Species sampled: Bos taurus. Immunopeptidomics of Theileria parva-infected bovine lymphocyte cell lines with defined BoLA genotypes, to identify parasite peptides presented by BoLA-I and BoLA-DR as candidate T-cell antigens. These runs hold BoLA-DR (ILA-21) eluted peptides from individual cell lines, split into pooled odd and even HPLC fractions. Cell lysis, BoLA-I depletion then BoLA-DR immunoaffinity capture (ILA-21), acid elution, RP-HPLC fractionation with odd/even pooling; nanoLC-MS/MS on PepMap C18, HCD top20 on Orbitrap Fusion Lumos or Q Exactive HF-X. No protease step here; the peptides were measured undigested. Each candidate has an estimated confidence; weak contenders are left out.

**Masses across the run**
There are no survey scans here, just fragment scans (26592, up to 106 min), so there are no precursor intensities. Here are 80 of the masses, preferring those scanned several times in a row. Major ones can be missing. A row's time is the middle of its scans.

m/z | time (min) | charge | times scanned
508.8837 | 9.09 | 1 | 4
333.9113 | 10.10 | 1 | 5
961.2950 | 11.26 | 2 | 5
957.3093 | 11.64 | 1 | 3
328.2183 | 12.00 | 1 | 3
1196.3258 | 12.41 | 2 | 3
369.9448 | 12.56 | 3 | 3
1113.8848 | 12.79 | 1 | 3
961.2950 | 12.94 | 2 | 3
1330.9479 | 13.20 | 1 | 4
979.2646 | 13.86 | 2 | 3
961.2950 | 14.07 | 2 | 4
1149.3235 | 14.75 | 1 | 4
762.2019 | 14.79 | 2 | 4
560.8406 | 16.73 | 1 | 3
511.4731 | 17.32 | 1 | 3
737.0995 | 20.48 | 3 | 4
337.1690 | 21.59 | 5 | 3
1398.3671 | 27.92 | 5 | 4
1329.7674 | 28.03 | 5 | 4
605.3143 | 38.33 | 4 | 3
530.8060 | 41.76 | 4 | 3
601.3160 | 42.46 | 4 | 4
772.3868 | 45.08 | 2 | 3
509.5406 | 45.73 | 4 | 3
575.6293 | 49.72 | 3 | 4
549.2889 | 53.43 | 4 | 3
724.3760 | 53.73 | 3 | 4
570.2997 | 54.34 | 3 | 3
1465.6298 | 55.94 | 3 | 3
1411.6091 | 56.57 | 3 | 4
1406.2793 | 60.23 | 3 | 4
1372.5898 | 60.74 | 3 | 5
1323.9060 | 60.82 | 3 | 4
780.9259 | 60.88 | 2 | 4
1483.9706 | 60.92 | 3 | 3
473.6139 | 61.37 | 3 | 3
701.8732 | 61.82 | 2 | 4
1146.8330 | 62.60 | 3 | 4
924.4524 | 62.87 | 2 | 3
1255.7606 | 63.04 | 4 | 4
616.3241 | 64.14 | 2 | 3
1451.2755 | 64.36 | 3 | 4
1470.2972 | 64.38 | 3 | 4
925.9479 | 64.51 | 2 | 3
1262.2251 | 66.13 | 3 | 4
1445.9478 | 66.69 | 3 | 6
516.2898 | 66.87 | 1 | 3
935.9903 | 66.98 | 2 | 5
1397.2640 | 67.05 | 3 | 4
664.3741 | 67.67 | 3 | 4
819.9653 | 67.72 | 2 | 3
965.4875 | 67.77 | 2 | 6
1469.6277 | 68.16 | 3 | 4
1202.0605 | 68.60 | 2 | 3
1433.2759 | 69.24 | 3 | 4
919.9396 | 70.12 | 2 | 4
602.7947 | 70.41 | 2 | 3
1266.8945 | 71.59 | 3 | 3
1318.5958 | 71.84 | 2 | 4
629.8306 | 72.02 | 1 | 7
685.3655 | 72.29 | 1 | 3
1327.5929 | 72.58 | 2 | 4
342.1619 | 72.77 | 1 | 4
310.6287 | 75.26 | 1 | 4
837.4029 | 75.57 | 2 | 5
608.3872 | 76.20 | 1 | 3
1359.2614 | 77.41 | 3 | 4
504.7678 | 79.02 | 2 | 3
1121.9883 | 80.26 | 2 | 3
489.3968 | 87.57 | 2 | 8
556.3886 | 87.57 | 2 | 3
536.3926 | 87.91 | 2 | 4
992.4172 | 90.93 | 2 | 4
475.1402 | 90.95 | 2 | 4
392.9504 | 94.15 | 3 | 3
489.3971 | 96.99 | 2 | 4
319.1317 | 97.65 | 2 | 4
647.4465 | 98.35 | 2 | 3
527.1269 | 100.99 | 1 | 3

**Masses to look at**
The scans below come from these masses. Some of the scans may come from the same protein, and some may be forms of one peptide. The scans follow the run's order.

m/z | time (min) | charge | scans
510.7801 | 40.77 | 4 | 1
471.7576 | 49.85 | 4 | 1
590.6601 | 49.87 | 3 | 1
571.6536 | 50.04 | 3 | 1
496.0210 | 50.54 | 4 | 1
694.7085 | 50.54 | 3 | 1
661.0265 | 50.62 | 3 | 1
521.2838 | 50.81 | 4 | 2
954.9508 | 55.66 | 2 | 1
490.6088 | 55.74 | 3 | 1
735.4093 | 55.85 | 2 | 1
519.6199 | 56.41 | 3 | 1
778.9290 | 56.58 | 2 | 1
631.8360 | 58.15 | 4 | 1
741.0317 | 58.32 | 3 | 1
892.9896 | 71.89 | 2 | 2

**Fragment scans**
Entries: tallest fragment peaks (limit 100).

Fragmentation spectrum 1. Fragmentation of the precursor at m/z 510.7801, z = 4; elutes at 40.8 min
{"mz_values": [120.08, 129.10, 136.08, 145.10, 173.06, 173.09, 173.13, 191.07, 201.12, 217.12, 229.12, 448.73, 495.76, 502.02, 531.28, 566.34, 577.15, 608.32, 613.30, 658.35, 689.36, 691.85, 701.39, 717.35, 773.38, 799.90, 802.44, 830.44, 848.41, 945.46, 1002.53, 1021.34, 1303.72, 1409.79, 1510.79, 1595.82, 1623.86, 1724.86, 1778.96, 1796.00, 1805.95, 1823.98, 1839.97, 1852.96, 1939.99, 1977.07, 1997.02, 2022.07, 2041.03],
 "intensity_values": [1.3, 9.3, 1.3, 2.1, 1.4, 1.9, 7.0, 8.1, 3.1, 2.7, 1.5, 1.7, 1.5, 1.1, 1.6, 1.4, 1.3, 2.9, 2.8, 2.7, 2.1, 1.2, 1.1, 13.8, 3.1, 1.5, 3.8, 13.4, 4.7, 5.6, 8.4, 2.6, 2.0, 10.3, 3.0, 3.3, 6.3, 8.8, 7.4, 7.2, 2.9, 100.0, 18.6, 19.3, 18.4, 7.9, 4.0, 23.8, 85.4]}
Labelled peaks:
ion	m/z
b16	1823.98
y16	1839.97
b12	1409.79
a16	1796.00
a2	173.13
b2	201.12
b16-H2O	1805.95
y6-H2O	613.30
y2	217.12
y14++	799.90
imm. F	120.08
Shortlist:
1. SILKVHAREIFDSRGNPT - possible
From: Alpha-enolase (ENO1, Q9XSJ4), if the peptide is right

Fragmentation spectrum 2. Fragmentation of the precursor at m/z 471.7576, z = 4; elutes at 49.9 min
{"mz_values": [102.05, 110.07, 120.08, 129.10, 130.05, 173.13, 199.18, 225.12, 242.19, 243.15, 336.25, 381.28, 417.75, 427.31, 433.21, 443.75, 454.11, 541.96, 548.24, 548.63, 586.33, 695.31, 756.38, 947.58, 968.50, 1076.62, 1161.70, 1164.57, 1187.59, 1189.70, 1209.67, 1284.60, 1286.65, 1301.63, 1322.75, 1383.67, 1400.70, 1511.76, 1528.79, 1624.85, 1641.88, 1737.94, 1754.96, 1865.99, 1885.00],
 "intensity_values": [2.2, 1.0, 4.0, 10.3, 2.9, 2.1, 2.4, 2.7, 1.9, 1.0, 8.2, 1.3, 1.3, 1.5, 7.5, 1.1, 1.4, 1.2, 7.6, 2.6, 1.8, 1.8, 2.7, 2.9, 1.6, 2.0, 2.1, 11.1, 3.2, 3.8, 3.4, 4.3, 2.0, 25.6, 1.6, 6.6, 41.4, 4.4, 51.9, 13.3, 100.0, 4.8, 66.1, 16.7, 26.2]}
Labelled peaks:
ion	m/z
y14	1641.88
y15	1754.96
y13	1528.79
y12	1400.70
y11	1301.63
y14-NH3	1624.85
y10	1164.57
y5	548.24
y4	433.21
y12-NH3	1383.67
y15-NH3	1737.94
y13-NH3	1511.76
y11-NH3	1284.60
imm. F	120.08
b10	1189.70
b1	130.05
b8	947.58
b2-H2O	225.12
y13-NH3++	756.38
a1	102.05
a10	1161.70
b9	1076.62
int LK	242.19
y6	695.31
imm. H	110.07
Shortlist:
1. [+42.0106]-SILKVHAREIFDSRGN - confident
From: Alpha-enolase (ENO1, Q9XSJ4)

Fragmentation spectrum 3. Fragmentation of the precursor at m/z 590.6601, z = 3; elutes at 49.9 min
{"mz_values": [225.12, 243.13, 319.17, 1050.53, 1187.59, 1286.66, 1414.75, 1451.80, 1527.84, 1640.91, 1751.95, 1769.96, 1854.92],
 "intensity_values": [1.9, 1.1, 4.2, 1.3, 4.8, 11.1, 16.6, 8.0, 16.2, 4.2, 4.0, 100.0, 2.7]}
Against scan 2, this peptide measures about 114.04 Da lighter. Moved by the same mass: scan 2's y4 to 319.17 (y3 here), y10 to 1050.53 (y9 here), y11 to 1187.59 (y10 here), y12 to 1286.66 (y11 here), y13 to 1414.75 (y12 here).
Labelled peaks:
ion	m/z
p	1769.96
y12	1414.75
y13	1527.84
y11	1286.66
b12	1451.80
y10	1187.59
y3	319.17
y14	1640.91
b2-H2O	225.12
y9	1050.53
b2	243.13
Shortlist:
1. [+42.0106]-SILKVHAREIFDSRG - confident
From: Alpha-enolase (ENO1, Q9XSJ4)

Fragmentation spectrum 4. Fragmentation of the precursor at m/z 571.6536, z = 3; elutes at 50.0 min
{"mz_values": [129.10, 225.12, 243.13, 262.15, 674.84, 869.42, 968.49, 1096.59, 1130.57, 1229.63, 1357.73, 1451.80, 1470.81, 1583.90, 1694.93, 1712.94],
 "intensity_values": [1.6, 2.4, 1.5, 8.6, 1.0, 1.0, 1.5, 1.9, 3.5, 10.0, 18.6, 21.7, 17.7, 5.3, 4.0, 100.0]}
Compared with scan 3, the neutral mass is about 57.02 Da lighter. Recurring here: that scan's b2 and b12. Moved by the same mass: that scan's y3 to 262.15 (y2 here), y10 to 1130.57 (y9 here), y11 to 1229.63 (y10 here), y12 to 1357.73 (y11 here), y13 to 1470.81 (y12 here).
Labelled peaks:
ion	m/z
p	1712.94
b12	1451.80
y11	1357.73
y12	1470.81
y10	1229.63
y2	262.15
y13	1583.90
y9	1130.57
b2-H2O	225.12
b2	243.13
Shortlist:
1. [+42.0106]-SILKVHAREIFDSR - probable
From: Alpha-enolase (ENO1, Q9XSJ4)

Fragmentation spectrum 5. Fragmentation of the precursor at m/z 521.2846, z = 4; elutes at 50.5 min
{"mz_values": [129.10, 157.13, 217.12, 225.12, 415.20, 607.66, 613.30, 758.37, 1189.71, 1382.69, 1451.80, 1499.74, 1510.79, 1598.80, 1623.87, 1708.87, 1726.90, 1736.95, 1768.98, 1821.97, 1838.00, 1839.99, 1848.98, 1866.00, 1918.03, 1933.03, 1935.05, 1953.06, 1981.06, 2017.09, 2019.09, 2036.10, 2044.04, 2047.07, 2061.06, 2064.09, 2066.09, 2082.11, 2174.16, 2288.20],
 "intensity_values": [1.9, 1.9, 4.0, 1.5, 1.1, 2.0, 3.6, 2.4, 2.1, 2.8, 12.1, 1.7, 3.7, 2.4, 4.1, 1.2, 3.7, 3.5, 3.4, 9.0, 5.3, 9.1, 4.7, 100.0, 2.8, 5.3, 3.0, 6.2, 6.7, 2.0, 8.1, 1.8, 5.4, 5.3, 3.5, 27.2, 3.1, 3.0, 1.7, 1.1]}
Against scan 2, this peptide measures about 198.11 Da heavier. Shared peaks include that scan's b10. Shifted by that mass: scan 2's y11 to 1499.74 (y13 here), y12 to 1598.80 (y14 here), y13 to 1726.90 (y15 here), y14 to 1839.99 (y16 here), y15 to 1953.06 (y17 here).
Labelled peaks:
ion	m/z
b16	1866.00
b12	1451.80
y16	1839.99
y16-H2O	1821.97
y17	1953.06
a16	1838.00
b16-NH3	1848.98
y2	217.12
y15	1726.90
y6-H2O	613.30
y17-H2O	1935.05
p	2082.11
y14	1598.80
b10	1189.71
y13	1499.74
b2-H2O	225.12
int SRGN	415.20
Shortlist:
1. [+42.0106]-SILKVHAREIFDSRGNPT - probable
From: Alpha-enolase (ENO1, Q9XSJ4)

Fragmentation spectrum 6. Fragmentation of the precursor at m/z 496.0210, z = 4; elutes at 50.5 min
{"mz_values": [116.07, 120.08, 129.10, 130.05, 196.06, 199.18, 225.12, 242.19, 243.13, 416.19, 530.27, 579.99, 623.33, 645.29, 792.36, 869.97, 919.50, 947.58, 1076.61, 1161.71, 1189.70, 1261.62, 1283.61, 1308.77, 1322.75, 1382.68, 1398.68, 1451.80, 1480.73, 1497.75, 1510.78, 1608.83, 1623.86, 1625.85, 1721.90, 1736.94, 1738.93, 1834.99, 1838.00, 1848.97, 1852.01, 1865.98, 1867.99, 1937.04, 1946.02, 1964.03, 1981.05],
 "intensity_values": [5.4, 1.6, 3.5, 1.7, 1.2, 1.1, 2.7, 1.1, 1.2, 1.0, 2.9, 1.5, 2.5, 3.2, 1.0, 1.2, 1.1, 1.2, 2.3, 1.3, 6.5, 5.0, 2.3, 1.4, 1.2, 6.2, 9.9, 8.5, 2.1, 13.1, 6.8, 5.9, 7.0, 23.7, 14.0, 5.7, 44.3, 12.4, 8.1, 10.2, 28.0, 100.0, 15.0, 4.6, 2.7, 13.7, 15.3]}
Against scan 2, the neutral mass is about 97.05 Da heavier. Recurring here: scan 2's b1, b8, b9 and b10. Shifted by that mass: that scan's y4 to 530.27 (y5 here), y5 to 645.29 (y6 here), y6 to 792.36 (y7 here), y10 to 1261.62 (y11 here), y11 to 1398.68 (y12 here).
Labelled peaks:
ion	m/z
b16	1865.98
y15	1738.93
y16	1852.01
y14	1625.85
p	1981.05
y15-NH3	1721.90
y13	1497.75
y16-NH3	1834.99
b16-NH3	1848.97
y12	1398.68
b12	1451.80
a16	1838.00
b10	1189.70
y14-NH3	1608.83
y1	116.07
y11	1261.62
y6	645.29
y5	530.27
b2-H2O	225.12
b9	1076.61
y13-NH3	1480.73
b1	130.05
imm. F	120.08
a10	1161.71
b2	243.13
y15++	869.97
b8	947.58
int LK	242.19
int DSRG	416.19
y7	792.36
Shortlist:
1. [+42.0106]-SILKVHAREIFDSRGNP - confident
From: Alpha-enolase (ENO1, Q9XSJ4)

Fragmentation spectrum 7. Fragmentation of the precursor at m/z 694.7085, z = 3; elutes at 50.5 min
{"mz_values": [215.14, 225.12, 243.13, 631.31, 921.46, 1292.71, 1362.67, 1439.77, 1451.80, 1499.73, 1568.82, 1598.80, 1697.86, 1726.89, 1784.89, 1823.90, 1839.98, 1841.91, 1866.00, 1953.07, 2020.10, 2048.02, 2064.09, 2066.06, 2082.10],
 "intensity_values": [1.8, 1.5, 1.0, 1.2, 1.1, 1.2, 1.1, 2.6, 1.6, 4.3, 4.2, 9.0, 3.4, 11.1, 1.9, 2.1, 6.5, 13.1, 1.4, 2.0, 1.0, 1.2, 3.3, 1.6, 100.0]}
The same neutral mass as scan 5, at another charge and at about the same time. Shared peaks include scan 5's b12, b16, y13, y14, y15, y16 and y17.
Labelled peaks:
ion	m/z
p	2082.10
y15	1726.89
y14	1598.80
y16	1839.98
y13	1499.73
y17	1953.07
a2	215.14
b12	1451.80
b2-H2O	225.12
b16	1866.00
y6	631.31
y12	1362.67
b2	243.13
Shortlist:
1. [+42.0106]-SILKVHAREIFDSRGNPT - probable
From: Alpha-enolase (ENO1, Q9XSJ4)
Probably co-isolated: EIGSEEFYTFHRQLISK, 3+, precursor 695.35. Ions: y10 1292.71, y11 1439.77, y12 1568.82, y13 1697.86, y14 1784.89, y15 1841.91

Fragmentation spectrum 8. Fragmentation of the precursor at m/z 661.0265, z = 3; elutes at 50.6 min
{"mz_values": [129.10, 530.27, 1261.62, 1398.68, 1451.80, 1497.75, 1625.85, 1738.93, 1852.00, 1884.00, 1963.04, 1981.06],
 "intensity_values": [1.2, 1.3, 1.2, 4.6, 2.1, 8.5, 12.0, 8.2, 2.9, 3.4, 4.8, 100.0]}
The same neutral mass as scan 6, at another charge and at about the same time. The peaks in common include that scan's b12, y5, y11, y12, y13, y14, y15 and y16.
Labelled peaks:
ion	m/z
p	1981.06
y14	1625.85
y13	1497.75
y15	1738.93
y12	1398.68
y16	1852.00
b12	1451.80
y5	530.27
y11	1261.62
Shortlist:
1. [+42.0106]-SILKVHAREIFDSRGNP - probable
From: Alpha-enolase (ENO1, Q9XSJ4)

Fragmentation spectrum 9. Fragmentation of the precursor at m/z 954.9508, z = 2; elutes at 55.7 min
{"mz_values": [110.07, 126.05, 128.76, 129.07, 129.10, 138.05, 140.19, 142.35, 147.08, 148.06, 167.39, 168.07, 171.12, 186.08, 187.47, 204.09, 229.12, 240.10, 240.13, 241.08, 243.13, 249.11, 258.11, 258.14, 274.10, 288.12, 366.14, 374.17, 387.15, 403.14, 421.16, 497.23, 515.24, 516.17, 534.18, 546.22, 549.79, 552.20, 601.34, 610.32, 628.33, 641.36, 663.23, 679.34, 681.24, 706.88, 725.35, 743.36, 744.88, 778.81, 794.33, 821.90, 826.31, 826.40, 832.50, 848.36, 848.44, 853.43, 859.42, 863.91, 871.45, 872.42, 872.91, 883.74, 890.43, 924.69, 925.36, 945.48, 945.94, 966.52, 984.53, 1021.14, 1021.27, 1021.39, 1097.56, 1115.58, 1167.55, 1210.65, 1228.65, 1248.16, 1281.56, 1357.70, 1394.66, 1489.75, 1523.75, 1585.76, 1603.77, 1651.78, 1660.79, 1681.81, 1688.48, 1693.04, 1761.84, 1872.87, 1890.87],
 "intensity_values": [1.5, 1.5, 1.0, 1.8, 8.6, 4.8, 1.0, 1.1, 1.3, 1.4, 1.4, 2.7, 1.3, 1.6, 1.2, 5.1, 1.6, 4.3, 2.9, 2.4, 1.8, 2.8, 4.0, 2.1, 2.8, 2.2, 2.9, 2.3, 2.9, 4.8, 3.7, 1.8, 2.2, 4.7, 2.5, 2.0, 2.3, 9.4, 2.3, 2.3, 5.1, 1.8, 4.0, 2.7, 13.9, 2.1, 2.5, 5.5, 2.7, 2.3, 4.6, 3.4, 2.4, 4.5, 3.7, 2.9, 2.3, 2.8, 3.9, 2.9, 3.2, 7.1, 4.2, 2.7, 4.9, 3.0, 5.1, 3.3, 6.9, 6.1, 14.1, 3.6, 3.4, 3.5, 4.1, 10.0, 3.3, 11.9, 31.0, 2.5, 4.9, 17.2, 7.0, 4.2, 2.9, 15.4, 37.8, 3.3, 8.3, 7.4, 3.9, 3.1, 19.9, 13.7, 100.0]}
Labelled peaks:
ion	m/z
b13	1603.77
b10	1228.65
b15	1761.84
b11	1357.70
b13-H2O	1585.76
b8	984.53
y6	681.24
b10-H2O	1210.65
b9	1115.58
y5	552.20
b14	1660.79
b15-H2O++	872.42
y12	1394.66
p-H2O++	945.94
b8-H2O	966.52
b6	743.36
y8	925.36
b5	628.33
y15++	890.43
y11	1281.56
y4-H2O	403.14
y7	794.33
y14++	826.40
b2-H2O	240.10
b15-NH3++	872.91
b9-H2O	1097.56
b2	258.11
y6-H2O	663.23
y4	421.16
b14-H2O++	821.90
y14	1651.78
b7	871.45
b3	387.15
int EK-H2O	240.13
y2	249.11
b7-H2O	853.43
int DGT	274.10
b11++	679.34
b12++	744.88
b6-H2O	725.35
y5-H2O	534.18
b2-NH3	241.08
b5-H2O	610.32
int MIE	374.17
b4	515.24
y3-H2O	288.12
int EK	258.14
int IE	243.13
b4-H2O	497.23
int ID	229.12
y1	148.06
Shortlist:
1. EQEKIDKLMIEMDGTE - confident
From: Alpha-enolase (ENO1, Q9XSJ4)

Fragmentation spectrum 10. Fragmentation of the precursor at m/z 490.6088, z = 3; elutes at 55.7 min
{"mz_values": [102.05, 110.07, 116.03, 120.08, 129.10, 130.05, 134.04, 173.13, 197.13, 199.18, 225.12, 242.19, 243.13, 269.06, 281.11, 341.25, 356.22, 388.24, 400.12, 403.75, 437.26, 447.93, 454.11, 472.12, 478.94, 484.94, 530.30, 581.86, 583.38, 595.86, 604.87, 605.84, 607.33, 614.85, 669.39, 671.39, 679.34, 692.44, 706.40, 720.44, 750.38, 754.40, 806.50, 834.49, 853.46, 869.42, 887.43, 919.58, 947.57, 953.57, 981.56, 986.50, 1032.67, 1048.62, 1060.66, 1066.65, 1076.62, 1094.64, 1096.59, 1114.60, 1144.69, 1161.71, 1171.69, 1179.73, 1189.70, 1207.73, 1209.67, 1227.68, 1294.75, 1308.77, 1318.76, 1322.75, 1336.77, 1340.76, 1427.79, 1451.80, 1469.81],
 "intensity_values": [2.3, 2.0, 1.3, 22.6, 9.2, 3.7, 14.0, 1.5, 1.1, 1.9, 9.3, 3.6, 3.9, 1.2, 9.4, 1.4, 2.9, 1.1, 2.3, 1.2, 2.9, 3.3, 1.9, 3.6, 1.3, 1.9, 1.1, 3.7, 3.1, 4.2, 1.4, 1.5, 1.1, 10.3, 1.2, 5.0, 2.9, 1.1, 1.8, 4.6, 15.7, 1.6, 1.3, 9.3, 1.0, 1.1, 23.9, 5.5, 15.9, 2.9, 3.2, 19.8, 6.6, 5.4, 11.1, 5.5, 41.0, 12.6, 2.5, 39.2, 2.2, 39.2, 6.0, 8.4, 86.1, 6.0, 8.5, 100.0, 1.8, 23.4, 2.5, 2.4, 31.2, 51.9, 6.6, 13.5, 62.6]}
Relative to scan 4, this peptide measures about 243.13 Da lighter. Shared peaks include scan 4's b2. Shifted by that mass: that scan's y9 to 887.43 (y7 here), y10 to 986.50 (y8 here), y11 to 1114.60 (y9 here), y12 to 1227.68 (y10 here), y13 to 1340.76 (y11 here).
Labelled peaks:
ion	m/z
y10	1227.68
b10	1189.70
p	1469.81
y11	1340.76
b9	1076.62
y9	1114.60
a10	1161.71
b11	1336.77
y7	887.43
a11	1308.77
imm. F	120.08
y8	986.50
b8	947.57
y6	750.38
y1	134.04
y2	281.11
b2-H2O	225.12
y10-H2O	1209.67
b10-H2O	1171.69
a8	919.58
a9	1048.62
b6	720.44
b2	243.13
b1	130.05
int LK	242.19
b5	583.38
b3	356.22
y5	679.34
y9-H2O	1096.59
b11-H2O	1318.76
y11-H2O	1322.75
a1	102.05
imm. H	110.07
int LKV	341.25
y1-H2O	116.03
y7-H2O	869.42
b9-NH3++	530.30
a6	692.44
Shortlist:
1. [+42.0106]-SILKVHAREIFD - confident
From: Alpha-enolase (ENO1, Q9XSJ4)

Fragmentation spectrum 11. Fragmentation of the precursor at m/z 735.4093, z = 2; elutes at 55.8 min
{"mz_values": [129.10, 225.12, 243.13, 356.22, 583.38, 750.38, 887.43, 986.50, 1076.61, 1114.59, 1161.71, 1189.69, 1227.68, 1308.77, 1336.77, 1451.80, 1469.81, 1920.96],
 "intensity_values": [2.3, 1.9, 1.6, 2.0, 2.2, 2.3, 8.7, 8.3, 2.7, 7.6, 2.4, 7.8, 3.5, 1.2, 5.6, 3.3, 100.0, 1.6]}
Same neutral mass as scan 10, at another charge and at about the same time. Shared peaks include that scan's b5, b9, b11, y6, y7, y8, y9 and y10.
Labelled peaks:
ion	m/z
p	1469.81
y7	887.43
y8	986.50
y9	1114.59
b11	1336.77
y10	1227.68
b9	1076.61
y6	750.38
b5	583.38
b3	356.22
b2-H2O	225.12
b2	243.13
a11	1308.77
Shortlist:
1. [+42.0106]-SILKVHAREIFD - confident
From: Alpha-enolase (ENO1, Q9XSJ4)

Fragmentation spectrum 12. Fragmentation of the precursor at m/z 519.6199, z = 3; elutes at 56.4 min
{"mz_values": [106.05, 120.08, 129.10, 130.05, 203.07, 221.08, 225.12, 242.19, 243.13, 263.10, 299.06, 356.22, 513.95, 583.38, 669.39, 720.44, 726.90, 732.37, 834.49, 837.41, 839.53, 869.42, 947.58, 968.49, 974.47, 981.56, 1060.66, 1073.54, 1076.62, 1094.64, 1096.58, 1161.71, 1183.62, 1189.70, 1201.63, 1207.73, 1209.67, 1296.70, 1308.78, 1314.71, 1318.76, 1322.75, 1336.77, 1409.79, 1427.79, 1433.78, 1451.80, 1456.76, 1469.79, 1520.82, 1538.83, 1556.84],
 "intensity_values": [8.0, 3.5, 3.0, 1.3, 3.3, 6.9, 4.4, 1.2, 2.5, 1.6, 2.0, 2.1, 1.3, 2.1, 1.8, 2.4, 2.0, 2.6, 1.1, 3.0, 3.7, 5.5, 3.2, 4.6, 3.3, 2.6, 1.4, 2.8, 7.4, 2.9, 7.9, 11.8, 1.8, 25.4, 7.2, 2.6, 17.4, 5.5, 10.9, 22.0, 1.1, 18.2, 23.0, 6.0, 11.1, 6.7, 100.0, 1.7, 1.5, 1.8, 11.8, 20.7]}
Relative to scan 10, the neutral mass is about 87.03 Da heavier. Recurring here: that scan's b2, b3, b5, b6, b8, b9, b10 and b11. Moved by the same mass: that scan's y1 to 221.08 (y2 here), y6 to 837.41 (y7 here), y7 to 974.47 (y8 here), y8 to 1073.54 (y9 here), y9 to 1201.63 (y10 here).
Labelled peaks:
ion	m/z
b12	1451.80
b10	1189.70
b11	1336.77
y11	1314.71
p	1556.84
a10	1161.71
y12	1427.79
a11	1308.78
y1	106.05
b9	1076.62
y10	1201.63
y2	221.08
b12-H2O	1433.78
y12-H2O	1409.79
y11-H2O	1296.70
b2-H2O	225.12
imm. F	120.08
y8	974.47
y2-H2O	203.07
b8	947.58
y7	837.41
y9	1073.54
b2	243.13
b6	720.44
b3	356.22
b5	583.38
y10-H2O	1183.62
int FD	263.10
b1	130.05
int LK	242.19
b11-H2O	1318.76
Shortlist:
1. [+42.0106]-SILKVHAREIFDS - confident
From: Alpha-enolase (ENO1, Q9XSJ4)

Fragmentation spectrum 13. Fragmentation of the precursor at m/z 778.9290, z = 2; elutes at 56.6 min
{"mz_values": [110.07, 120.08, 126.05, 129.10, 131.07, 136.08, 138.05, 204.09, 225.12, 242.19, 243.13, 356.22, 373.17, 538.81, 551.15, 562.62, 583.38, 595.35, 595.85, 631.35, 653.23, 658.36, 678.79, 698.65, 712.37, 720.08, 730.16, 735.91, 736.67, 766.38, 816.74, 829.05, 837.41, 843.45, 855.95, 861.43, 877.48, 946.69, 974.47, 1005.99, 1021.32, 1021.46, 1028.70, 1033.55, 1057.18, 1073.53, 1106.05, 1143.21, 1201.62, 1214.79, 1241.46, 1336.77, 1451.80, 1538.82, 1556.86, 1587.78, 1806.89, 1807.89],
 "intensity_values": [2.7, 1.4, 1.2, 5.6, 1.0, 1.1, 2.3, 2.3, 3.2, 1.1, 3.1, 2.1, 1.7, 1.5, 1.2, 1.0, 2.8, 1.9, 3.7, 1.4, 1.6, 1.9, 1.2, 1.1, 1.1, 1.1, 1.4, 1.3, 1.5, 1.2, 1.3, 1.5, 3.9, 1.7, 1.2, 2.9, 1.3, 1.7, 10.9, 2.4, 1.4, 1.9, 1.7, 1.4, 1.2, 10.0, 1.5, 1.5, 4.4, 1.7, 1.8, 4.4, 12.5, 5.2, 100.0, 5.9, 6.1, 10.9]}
Same neutral mass as scan 12, at another charge and at about the same time. Shared peaks include scan 12's b3, b5, b11, b12, y7, y8, y9 and y10.
Labelled peaks:
ion	m/z
b12	1451.80
y8	974.47
y9	1073.53
b11	1336.77
y10	1201.62
y7	837.41
b2-H2O	225.12
b2	243.13
b5	583.38
imm. H	110.07
b3	356.22
b10++	595.35
b9++	538.81
imm. F	120.08
y6	766.38
Shortlist:
1. [+42.0106]-SILKVHAREIFDS - confident
From: Alpha-enolase (ENO1, Q9XSJ4)

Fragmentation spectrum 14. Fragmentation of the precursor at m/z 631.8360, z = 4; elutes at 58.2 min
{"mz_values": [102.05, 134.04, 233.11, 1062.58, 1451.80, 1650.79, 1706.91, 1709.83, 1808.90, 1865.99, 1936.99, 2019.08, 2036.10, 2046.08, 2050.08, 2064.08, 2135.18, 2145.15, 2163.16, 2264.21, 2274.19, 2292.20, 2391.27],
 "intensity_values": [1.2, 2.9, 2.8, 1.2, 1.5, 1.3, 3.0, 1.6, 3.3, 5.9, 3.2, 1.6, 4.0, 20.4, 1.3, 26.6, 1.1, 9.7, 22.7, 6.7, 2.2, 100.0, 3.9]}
Labelled peaks:
ion	m/z
b20	2292.20
b18	2064.08
b19	2163.16
b18-H2O	2046.08
b19-H2O	2145.15
a20	2264.21
b16	1865.99
a18	2036.10
b21	2391.27
y1	134.04
y2	233.11
b20-H2O	2274.19
b12	1451.80
a1	102.05
Shortlist:
1. [+42.0106]-SILKVHAREIFDSRGNPTVEVD - probable
From: Alpha-enolase (ENO1, Q9XSJ4)

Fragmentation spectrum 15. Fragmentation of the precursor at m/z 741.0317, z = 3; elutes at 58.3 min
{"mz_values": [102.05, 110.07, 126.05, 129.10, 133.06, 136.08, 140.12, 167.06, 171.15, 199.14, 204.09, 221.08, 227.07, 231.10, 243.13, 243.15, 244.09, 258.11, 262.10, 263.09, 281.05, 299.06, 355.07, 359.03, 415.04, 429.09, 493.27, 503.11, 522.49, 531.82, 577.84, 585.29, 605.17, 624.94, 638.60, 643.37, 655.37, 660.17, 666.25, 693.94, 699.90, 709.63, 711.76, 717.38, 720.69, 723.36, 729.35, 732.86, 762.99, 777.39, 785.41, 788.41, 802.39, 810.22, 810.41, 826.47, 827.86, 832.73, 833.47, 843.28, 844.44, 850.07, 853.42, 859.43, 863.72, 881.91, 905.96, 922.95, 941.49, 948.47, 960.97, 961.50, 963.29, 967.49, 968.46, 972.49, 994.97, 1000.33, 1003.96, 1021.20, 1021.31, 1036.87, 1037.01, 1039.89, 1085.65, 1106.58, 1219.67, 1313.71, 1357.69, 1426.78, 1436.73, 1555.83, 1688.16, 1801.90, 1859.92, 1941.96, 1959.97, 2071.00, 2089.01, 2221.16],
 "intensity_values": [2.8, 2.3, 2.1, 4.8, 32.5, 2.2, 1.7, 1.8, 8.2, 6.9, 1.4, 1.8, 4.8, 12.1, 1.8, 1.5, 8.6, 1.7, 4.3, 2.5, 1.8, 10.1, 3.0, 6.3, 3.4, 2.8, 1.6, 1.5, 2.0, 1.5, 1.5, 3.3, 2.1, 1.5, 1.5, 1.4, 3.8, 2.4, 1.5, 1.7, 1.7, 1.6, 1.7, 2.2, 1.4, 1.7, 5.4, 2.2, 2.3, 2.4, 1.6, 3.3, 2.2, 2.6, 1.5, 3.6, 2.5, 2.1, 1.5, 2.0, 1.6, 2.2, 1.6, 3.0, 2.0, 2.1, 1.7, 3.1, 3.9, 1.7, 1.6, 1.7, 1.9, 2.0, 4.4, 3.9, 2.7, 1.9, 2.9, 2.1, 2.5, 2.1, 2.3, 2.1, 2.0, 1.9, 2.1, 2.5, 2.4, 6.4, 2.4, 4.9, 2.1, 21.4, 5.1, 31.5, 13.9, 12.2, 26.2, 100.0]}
Labelled peaks:
ion	m/z
y1	133.06
b17-H2O	1941.96
b18	2089.01
b15	1801.90
b17	1959.97
b18-H2O	2071.00
y2-H2O	244.09
a2	171.15
b2	199.14
b13	1555.83
y2	262.10
b8	941.49
b7	826.47
b5	585.29
imm. E	102.05
b11	1313.71
Shortlist:
1. VVEQEKIDKLMIEMDGTEN - confident
From: Alpha-enolase (ENO1, Q9XSJ4)

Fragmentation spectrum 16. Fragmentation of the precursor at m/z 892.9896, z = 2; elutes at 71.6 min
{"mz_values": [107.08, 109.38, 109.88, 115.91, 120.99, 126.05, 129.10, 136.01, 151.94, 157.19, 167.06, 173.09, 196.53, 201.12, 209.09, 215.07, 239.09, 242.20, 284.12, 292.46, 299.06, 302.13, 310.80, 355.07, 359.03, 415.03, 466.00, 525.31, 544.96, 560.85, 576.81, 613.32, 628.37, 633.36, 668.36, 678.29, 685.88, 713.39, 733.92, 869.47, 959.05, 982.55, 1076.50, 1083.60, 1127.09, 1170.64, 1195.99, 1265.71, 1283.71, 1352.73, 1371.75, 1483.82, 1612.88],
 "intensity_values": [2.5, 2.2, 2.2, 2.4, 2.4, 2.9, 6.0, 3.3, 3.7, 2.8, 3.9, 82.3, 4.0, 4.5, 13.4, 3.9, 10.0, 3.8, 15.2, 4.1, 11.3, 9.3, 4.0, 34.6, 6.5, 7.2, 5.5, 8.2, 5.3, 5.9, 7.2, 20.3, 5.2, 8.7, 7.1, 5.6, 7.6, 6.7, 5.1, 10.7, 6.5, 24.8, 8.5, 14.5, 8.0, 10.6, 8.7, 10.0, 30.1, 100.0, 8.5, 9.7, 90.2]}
Labelled peaks:
ion	m/z
b13-H2O	1352.73
b15	1612.88
y2	173.09
b12	1283.71
b9	982.55
b6	613.32
y3-H2O	284.12
b10	1083.60
b8	869.47
b11	1170.64
b12-H2O	1265.71
b14	1483.82
y3	302.13
b12-H2O++	633.36
b13++	685.88
b11-H2O++	576.81
int SI	201.12
Shortlist:
1. SPSEIVKQITSISIEPG - confident
From: Small ribosomal subunit protein uS10 (RPS20, Q3ZBH8)

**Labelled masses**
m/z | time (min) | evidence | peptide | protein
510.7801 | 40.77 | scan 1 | SILKVHAREIFDSRGNPT (uncertain) | ENO1, if the peptide is right
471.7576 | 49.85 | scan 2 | [+42.0106]-SILKVHAREIFDSRGN | ENO1
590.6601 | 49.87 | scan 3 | [+42.0106]-SILKVHAREIFDSRG | ENO1
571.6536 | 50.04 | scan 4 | [+42.0106]-SILKVHAREIFDSR | ENO1
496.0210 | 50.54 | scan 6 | [+42.0106]-SILKVHAREIFDSRGNP | ENO1
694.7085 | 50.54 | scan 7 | [+42.0106]-SILKVHAREIFDSRGNPT | ENO1
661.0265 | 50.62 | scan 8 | [+42.0106]-SILKVHAREIFDSRGNP | ENO1
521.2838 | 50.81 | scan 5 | [+42.0106]-SILKVHAREIFDSRGNPT | ENO1
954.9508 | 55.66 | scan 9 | EQEKIDKLMIEMDGTE | ENO1
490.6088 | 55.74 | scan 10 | [+42.0106]-SILKVHAREIFD | ENO1
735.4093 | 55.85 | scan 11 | [+42.0106]-SILKVHAREIFD | ENO1
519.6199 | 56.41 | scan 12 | [+42.0106]-SILKVHAREIFDS | ENO1
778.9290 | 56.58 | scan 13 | [+42.0106]-SILKVHAREIFDS | ENO1
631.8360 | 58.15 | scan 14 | [+42.0106]-SILKVHAREIFDSRGNPTVEVD | ENO1
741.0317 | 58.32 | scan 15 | VVEQEKIDKLMIEMDGTEN | ENO1
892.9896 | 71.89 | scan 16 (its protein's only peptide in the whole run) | SPSEIVKQITSISIEPG | RPS20 (rests on one peptide)

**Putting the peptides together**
- Scans 2, 3, 4, 5, 6, 7, 8, 9, 10, 11, 12, 13, 14 and 15: 10 peptides of Alpha-enolase (ENO1, Q9XSJ4). These scans cover residues 2-23 and 84-102 of its 434 residues. Scan 1 may belong here too.